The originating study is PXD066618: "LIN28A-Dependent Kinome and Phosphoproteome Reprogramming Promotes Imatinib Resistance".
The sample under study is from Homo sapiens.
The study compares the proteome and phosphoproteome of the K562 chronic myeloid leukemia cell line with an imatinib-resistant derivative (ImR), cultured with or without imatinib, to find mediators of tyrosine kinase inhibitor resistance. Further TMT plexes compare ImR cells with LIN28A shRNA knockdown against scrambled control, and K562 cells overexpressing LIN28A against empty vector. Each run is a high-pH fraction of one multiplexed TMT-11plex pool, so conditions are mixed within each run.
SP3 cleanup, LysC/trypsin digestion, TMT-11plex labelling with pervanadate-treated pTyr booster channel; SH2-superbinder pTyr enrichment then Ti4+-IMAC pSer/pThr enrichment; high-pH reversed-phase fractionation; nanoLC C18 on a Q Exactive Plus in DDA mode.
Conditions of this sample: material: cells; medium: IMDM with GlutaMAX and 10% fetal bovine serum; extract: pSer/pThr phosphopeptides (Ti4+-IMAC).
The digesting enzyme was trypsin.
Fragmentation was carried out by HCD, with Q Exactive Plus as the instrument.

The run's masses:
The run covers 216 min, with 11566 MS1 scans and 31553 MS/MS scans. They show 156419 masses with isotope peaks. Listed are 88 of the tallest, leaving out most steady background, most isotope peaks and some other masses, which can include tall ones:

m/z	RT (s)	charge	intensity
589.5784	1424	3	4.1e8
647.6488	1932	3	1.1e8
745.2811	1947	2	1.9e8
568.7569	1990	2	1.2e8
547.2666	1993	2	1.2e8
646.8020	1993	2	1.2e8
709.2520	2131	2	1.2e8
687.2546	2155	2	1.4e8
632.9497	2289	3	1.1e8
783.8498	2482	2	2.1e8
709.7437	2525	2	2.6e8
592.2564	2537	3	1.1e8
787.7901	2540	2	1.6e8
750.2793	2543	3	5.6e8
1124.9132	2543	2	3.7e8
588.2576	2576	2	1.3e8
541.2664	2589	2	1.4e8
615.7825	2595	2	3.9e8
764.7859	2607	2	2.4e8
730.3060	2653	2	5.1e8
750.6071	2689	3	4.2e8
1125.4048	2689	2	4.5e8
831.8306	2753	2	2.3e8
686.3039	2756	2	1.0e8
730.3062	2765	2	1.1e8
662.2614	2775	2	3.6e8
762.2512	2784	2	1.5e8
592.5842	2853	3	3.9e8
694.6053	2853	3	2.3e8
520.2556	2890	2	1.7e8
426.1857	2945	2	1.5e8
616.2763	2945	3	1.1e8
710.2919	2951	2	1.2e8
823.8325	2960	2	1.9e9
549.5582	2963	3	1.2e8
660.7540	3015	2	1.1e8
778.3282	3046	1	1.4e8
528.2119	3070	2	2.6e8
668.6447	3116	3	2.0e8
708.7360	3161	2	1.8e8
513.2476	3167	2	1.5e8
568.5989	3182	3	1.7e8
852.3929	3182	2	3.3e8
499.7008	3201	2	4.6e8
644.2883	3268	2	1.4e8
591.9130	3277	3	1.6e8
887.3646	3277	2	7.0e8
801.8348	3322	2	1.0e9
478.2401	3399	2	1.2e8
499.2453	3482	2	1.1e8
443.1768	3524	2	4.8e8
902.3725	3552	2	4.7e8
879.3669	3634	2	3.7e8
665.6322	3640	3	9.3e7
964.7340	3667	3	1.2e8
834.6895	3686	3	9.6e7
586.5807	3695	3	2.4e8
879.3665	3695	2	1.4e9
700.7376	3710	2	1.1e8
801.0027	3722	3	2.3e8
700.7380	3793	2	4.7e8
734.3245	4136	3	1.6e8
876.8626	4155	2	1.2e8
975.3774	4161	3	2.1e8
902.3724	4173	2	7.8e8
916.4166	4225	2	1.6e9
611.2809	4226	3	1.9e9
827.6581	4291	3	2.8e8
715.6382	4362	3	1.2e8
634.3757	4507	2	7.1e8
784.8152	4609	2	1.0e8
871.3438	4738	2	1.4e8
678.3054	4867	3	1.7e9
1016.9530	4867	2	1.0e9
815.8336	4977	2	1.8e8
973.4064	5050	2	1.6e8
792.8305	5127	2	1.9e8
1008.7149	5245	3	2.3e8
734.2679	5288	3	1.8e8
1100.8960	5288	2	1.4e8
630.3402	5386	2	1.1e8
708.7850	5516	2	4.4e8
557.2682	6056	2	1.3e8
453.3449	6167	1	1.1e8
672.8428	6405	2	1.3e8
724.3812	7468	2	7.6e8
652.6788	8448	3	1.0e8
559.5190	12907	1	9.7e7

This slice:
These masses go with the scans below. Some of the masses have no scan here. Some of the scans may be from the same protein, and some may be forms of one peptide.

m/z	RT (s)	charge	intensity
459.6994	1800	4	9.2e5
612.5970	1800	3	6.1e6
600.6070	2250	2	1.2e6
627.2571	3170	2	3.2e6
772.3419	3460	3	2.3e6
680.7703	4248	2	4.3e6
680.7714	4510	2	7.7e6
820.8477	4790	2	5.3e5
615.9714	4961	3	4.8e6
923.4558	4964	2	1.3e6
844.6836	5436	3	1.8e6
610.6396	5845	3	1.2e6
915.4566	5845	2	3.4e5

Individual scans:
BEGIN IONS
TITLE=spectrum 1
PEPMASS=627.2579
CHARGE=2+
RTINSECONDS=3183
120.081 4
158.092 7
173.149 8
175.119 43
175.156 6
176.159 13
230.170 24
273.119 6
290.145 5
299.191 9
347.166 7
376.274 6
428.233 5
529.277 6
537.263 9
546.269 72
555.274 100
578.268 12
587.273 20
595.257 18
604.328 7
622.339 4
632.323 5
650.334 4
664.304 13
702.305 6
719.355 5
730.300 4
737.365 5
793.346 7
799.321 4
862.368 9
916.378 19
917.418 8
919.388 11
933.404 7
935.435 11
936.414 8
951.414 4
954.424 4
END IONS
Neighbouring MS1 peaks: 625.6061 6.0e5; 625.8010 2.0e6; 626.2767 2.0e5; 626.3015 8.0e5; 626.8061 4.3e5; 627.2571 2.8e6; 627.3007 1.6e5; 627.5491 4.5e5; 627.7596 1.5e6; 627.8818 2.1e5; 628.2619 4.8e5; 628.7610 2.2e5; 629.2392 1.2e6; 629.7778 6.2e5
What it could be: {"(tmt)-S(ph)EGFSM(ox)DR": "98%"}
Ion assignments: {"y1": 175.119, "whole tag": 230.170, "prec-CH4SO^2": 595.257, "y6-CH4SO": 664.304, "prec-H3PO4^2": 578.268, "y7-CH4SO": 793.346, "y1-NH3": 158.092, "y2-NH3": 273.119, "a4": 702.305, "b2-H3PO4": 428.233, "b5-H3PO4": 719.355, "y2": 290.145, "b4-H3PO4": 632.323, "F immonium": 120.081, "b5-H2O": 799.321, "b4": 730.300}

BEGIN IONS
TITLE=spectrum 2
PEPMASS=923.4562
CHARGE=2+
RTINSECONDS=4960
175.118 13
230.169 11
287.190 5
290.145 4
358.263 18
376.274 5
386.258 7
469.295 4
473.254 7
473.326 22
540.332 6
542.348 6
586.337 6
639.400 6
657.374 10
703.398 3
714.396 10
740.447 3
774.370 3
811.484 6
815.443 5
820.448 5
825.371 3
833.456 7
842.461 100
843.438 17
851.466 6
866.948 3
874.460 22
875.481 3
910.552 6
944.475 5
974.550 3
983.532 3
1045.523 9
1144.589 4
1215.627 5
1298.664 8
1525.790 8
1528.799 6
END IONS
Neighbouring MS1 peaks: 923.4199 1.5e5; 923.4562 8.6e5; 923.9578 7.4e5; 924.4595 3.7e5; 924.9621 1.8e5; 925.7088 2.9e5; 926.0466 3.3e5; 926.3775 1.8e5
What it could be: {"(tmt)-GVM(ox)AVTAVTATAAS(ph)DR": "40%", "(tmt)-GVM(ox)AVTAVT(ph)ATAASDR": "30%", "(tmt)-GVM(ox)AVTAVTAT(ph)AASDR": "25%"}
The fragments leave the site open.
Ion assignments for the first candidate: {"prec-H3PO4^2": 874.460, "a2": 358.263, "y1": 175.118, "whole tag": 230.169, "y11-H3PO4": 1045.523, "b2": 386.258, "b8-CH4SO": 910.552, "b7-CH4SO": 811.484, "b4-CH4SO": 540.332, "b5-CH4SO": 639.400, "y10-H3PO4": 944.475, "b1": 287.190, "y13-H3PO4": 1215.627, "b3-CH4SO": 469.295, "y12-H3PO4": 1144.589, "y2": 290.145, "y8-H3PO4": 774.370, "b6-CH4SO": 740.447, "b5": 703.398, "b7": 875.481, "b8": 974.550}

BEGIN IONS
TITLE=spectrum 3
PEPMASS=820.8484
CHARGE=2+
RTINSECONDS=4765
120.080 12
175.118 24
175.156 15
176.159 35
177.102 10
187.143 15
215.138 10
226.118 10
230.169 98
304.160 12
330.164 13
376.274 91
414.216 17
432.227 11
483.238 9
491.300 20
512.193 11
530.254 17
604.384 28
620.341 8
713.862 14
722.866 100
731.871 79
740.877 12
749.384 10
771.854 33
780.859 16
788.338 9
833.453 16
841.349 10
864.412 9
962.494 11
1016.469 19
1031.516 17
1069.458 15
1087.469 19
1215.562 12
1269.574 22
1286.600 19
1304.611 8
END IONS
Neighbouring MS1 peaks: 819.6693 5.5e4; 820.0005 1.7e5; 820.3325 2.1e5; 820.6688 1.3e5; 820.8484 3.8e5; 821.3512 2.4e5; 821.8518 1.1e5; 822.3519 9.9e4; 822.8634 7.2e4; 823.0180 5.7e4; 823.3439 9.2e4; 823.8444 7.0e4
What it could be: {"(tmt)-S(ph)DS(ph)EGGDLDK(tmt)": "99%"}
Ion assignments: {"whole tag": 230.169, "y1": 376.274, "prec-H3PO4^2": 771.854, "y3": 604.384, "y2": 491.300, "y8-H3PO4": 1031.516, "b2-H3PO4": 414.216, "y6": 833.453, "y7": 962.494, "b2": 512.193}

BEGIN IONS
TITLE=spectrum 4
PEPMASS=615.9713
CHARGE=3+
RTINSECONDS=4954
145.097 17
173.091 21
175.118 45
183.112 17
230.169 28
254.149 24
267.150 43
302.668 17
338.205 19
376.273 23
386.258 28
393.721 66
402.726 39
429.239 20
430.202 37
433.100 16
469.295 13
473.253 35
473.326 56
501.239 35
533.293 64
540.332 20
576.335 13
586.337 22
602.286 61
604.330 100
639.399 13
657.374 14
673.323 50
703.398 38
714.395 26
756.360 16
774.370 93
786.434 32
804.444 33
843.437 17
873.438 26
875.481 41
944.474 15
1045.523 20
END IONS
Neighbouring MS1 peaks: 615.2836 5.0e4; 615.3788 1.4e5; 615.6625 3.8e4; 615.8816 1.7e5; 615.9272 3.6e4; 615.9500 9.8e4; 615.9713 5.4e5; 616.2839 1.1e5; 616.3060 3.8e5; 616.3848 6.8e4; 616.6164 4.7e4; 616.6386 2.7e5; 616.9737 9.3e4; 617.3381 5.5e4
What it could be: {"(tmt)-GVM(ox)AVTAVTATAAS(ph)DR": "99%"}
Ion assignments: {"b4": 604.330, "y8-H3PO4": 774.370, "b3": 533.293, "y6-H3PO4": 602.286, "y7-H3PO4": 673.323, "y1": 175.118, "b7": 875.481, "b5": 703.398, "y4-H3PO4": 430.202, "y5-H3PO4": 501.239, "b6": 804.444, "b6-H2O": 786.434, "whole tag": 230.169, "b2": 386.258, "y9-H3PO4": 873.438, "internal-TA": 173.091, "y11-H3PO4": 1045.523, "b4-CH4SO": 540.332, "internal-TA-CO": 145.097, "y10-H3PO4": 944.474, "a4": 576.335, "b5-CH4SO": 639.399, "b3-CH4SO": 469.295}

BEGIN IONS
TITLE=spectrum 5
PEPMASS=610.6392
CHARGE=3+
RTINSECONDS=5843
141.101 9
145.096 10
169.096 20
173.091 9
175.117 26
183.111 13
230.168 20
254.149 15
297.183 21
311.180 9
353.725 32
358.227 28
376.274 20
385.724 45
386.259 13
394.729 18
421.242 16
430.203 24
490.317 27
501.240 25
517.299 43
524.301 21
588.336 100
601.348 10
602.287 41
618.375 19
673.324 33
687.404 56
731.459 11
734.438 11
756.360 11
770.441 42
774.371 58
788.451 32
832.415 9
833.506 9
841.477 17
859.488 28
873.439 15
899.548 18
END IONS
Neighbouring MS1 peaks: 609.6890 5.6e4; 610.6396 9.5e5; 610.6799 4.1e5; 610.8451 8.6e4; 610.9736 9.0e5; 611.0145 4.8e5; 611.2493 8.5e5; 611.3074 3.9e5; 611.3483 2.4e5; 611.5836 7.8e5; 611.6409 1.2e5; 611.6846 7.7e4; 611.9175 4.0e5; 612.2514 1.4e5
Compared with scan 4, this peptide measures about 16.00 Da lighter. Recurring here: that scan's b2 and y1. Moved by the same mass: scan 4's b3 to 517.299, b4 to 588.336, b5 to 687.404, b6 to 788.451, b7 to 859.488.
What it could be: {"(tmt)-GVMAVTAVTATAAS(ph)DR": "99%"}
Ion assignments: {"b4": 588.336, "y8-H3PO4": 774.371, "b5": 687.404, "b3": 517.299, "b6-H2O": 770.441, "y6-H3PO4": 602.287, "y7-H3PO4": 673.324, "b6": 788.451, "b7": 859.488, "y1": 175.117, "y5-H3PO4": 501.240, "y4-H3PO4": 430.203, "whole tag": 230.168, "b7-H2O": 841.477, "y9-H3PO4": 873.439, "b2": 386.259, "internal-TA-CO": 145.096, "internal-TA": 173.091}

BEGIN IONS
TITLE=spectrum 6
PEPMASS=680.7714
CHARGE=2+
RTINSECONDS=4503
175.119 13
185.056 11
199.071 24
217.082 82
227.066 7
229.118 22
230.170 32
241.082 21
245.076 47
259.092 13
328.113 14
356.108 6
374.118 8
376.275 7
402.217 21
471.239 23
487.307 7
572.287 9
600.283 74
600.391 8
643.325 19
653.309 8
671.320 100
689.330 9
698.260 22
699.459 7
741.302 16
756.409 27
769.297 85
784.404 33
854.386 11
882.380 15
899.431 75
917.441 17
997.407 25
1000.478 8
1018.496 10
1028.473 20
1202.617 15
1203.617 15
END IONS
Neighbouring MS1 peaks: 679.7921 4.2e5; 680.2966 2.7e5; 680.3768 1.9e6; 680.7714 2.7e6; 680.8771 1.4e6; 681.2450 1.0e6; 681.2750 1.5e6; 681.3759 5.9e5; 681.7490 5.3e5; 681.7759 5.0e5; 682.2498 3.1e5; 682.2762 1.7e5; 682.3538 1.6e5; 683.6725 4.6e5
What it could be: {"(tmt)-GDS(ph)EALDEES": "99%"}
Ion assignments: {"b5-H3PO4": 671.320, "b5": 769.297, "y2-H2O": 217.082, "b7-H3PO4": 899.431, "b4-H3PO4": 600.283, "internal-DE": 245.076, "b6-H3PO4": 784.404, "whole tag": 230.170, "b7": 997.407, "b3-H3PO4": 471.239, "b4": 698.260, "internal-LD": 229.118, "internal-EE-H2O": 241.082, "b2": 402.217, "b8-H3PO4": 1028.473, "a5": 741.302, "b6": 882.380, "internal-EE": 259.092, "a6": 854.386, "internal-DEE": 374.118, "internal-DE-H2O": 227.066, "internal-DEE-H2O": 356.108}

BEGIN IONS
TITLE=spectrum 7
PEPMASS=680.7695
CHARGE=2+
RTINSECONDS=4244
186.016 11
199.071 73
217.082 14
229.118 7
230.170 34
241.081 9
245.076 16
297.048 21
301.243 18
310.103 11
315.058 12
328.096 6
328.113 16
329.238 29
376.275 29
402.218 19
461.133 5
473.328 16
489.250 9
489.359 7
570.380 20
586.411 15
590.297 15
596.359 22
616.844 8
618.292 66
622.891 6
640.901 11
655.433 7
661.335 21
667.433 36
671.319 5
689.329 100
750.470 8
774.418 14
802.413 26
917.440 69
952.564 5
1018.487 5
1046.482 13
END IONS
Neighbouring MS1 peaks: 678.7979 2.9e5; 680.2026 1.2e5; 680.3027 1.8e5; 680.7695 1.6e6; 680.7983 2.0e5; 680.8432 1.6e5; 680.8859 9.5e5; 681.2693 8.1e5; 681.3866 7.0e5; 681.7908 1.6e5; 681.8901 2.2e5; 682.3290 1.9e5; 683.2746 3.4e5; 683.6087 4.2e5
What it could be: {"(tmt)-GDSEALDEES(ph)": "99%"}
Ion assignments: {"b5": 689.329, "b7": 917.440, "b4": 618.292, "whole tag": 230.170, "b6": 802.413, "a5": 661.335, "y2-H2O": 297.048, "b2": 402.218, "internal-DE": 245.076, "a4": 590.297, "y2-H3PO4": 217.082, "a6": 774.418, "b8": 1046.482, "y2": 315.058, "y1": 186.016, "b3": 489.250, "internal-LD": 229.118, "a8": 1018.487, "b5-H2O": 671.319}

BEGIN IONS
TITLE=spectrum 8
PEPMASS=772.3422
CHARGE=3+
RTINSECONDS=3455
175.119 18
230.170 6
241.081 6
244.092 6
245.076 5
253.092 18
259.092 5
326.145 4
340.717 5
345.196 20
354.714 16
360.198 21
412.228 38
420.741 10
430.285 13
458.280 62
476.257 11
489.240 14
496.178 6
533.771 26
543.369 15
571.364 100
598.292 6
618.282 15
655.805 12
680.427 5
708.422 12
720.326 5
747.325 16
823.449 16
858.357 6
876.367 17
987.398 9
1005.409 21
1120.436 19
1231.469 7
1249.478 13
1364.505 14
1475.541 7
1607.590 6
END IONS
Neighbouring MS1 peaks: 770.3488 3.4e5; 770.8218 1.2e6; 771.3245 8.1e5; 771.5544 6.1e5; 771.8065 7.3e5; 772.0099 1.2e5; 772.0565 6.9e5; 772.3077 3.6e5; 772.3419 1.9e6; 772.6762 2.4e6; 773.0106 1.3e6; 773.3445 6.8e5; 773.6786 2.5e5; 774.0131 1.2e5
What it could be: {"(tmt)-DLIHDQDEDEEEEEGQR": "99%"}
Ion assignments: {"b3": 571.364, "b2": 458.280, "b5^2": 412.228, "b7^2": 533.771, "y3": 360.198, "y8": 1005.409, "b1": 345.196, "y9": 1120.436, "internal-HD": 253.092, "y1": 175.119, "y7": 876.367, "b4^2": 354.714, "y6": 747.325, "b5": 823.449, "a3": 543.369, "y5": 618.282, "y4": 489.240, "y11": 1364.505, "a2": 430.285, "y10": 1249.478, "b4": 708.422, "b9^2": 655.805, "b6^2": 476.257, "y8-H2O": 987.398, "y12-NH3": 1475.541, "y10-H2O": 1231.469, "internal-HDQD": 496.178, "whole tag": 230.170, "internal-DQ": 244.092, "y13": 1607.590, "b8^2": 598.292, "internal-EE-H2O": 241.081, "y7-H2O": 858.357, "internal-EE": 259.092, "a4": 680.427, "internal-DE": 245.076, "b10^2": 720.326}

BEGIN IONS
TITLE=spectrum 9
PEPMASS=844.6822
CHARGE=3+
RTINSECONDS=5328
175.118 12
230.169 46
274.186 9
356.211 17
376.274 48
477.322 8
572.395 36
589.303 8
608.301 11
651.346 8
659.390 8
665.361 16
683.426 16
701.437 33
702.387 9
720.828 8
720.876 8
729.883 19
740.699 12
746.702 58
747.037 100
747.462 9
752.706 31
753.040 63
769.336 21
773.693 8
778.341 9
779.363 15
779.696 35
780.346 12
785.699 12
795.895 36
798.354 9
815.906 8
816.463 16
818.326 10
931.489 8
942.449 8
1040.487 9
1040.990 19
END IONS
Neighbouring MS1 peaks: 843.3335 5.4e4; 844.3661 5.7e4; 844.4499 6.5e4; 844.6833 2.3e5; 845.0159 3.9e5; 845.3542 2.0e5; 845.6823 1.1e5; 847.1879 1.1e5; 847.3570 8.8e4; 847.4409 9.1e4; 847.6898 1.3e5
What it could be: {"(tmt)-GS(ph)GGS(ph)S(ph)GDELREDDEPVK(tmt)": "98%"}
Ion assignments: {"y1": 376.274, "whole tag": 230.169, "y3": 572.395, "y4": 701.437, "y10^2": 729.883, "b2-H3PO4": 356.211, "y5": 816.463, "y4-H2O": 683.426, "y9^2": 665.361, "y6": 931.489, "y10-H2O^2": 720.876, "y12^2": 815.906}

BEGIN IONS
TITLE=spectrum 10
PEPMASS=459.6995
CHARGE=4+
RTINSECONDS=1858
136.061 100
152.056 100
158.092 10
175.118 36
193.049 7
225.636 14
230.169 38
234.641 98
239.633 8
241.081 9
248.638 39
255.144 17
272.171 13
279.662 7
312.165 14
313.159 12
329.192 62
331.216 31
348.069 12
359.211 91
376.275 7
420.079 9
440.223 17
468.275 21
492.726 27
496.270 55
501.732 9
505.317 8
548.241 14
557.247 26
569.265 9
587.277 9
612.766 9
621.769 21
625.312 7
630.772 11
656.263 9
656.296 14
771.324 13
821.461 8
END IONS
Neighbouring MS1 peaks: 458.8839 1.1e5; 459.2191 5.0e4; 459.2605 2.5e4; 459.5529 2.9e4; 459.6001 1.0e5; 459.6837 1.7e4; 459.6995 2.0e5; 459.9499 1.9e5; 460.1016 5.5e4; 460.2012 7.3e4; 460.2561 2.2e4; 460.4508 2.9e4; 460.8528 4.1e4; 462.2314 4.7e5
What it could be: {"(tmt)-EHEEGRDS(ph)EEGPR": "99%"}
Ion assignments: {"b1": 359.211, "y3": 329.192, "b2": 496.270, "b2^2": 248.638, "whole tag": 230.169, "y1": 175.118, "a1": 331.216, "y9-H3PO4^2": 492.726, "y10-H3PO4^2": 557.247, "y11-H3PO4^2": 621.769, "a2": 468.275, "y2-NH3": 255.144, "y4-H2O": 440.223, "y3-NH3": 312.165, "y6-H3PO4": 656.296, "y2": 272.171, "y7-H3PO4": 771.324, "b3^2": 313.159, "y1-NH3": 158.092, "y5": 587.277, "y5-H2O": 569.265, "b2-H2O^2": 239.633, "b3": 625.312}

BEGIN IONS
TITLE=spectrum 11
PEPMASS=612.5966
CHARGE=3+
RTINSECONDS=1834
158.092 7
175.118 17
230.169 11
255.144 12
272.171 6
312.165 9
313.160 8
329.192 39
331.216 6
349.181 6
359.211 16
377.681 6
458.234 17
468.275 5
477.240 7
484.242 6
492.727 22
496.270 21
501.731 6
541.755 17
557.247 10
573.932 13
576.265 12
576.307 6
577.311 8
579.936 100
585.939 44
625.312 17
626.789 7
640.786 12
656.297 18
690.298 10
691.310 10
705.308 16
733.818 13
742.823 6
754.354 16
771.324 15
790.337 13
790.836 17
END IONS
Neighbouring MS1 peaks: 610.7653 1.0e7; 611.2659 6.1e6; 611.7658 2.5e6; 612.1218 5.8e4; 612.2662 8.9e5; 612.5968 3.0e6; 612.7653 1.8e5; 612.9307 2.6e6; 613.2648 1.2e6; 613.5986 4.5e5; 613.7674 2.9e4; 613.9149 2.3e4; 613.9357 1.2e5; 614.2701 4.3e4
The same neutral mass as scan 10, at another charge and at about the same time. The peaks in common include scan 10's b1, b2, b3, b3^2, y1, y2 and y3.
What it could be: {"(tmt)-EHEEGRDS(ph)EEGPR": "99%"}
Ion assignments: {"prec-H3PO4^3": 579.936, "y3": 329.192, "y9-H3PO4^2": 492.727, "b2": 496.270, "y6-H3PO4": 656.297, "y1": 175.118, "y4": 458.234, "b7^2": 541.755, "b3": 625.312, "b4": 754.354, "b1": 359.211, "b10-H3PO4^2": 705.308, "y7-H3PO4": 771.324, "b11-H3PO4^2": 733.818, "b8-H3PO4^2": 576.265, "b9-H3PO4^2": 640.786, "y2-NH3": 255.144, "whole tag": 230.169, "y10-H3PO4^2": 557.247, "y12-H3PO4^2": 690.298, "y3-NH3": 312.165, "b3^2": 313.160, "y1-NH3": 158.092, "b6^2": 484.242, "a1": 331.216, "b4^2": 377.681, "y2": 272.171, "a2": 468.275}

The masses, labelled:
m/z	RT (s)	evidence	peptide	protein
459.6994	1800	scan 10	(tmt)-EHEEGRDS(ph)EEGPR	HDGFL2
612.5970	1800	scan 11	(tmt)-EHEEGRDS(ph)EEGPR	HDGFL2
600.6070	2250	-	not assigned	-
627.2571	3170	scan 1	(tmt)-S(ph)EGFSM(ox)DR	HDGFL2
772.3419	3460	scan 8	(tmt)-DLIHDQDEDEEEEEGQR	NSFL1C
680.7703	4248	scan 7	(tmt)-GDSEALDEES(ph)	HDGFL2
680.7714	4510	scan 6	(tmt)-GDS(ph)EALDEES	HDGFL2
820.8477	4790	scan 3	(tmt)-S(ph)DS(ph)EGGDLDK(tmt)	MDN1
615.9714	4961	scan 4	(tmt)-GVM(ox)AVTAVTATAAS(ph)DR	HDGFL2
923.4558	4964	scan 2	(tmt)-GVM(ox)AVTAVTATAAS(ph)DR (site uncertain)	HDGFL2
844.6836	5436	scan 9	(tmt)-GS(ph)GGS(ph)S(ph)GDELREDDEPVK(tmt)	HDGFL2
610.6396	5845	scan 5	(tmt)-GVMAVTAVTATAAS(ph)DR	HDGFL2
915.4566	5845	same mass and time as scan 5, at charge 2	(tmt)-GVMAVTAVTATAAS(ph)DR	HDGFL2

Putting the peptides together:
- Scans 1, 2, 4, 5, 6, 7, 9, 10 and 11: 5 peptides of Hepatoma-derived growth factor-related protein 2 (HDGFL2, Q7Z4V5). These scans cover residues 124-139, 365-382, 454-461, 618-630 and 662-671 of its 671 residues.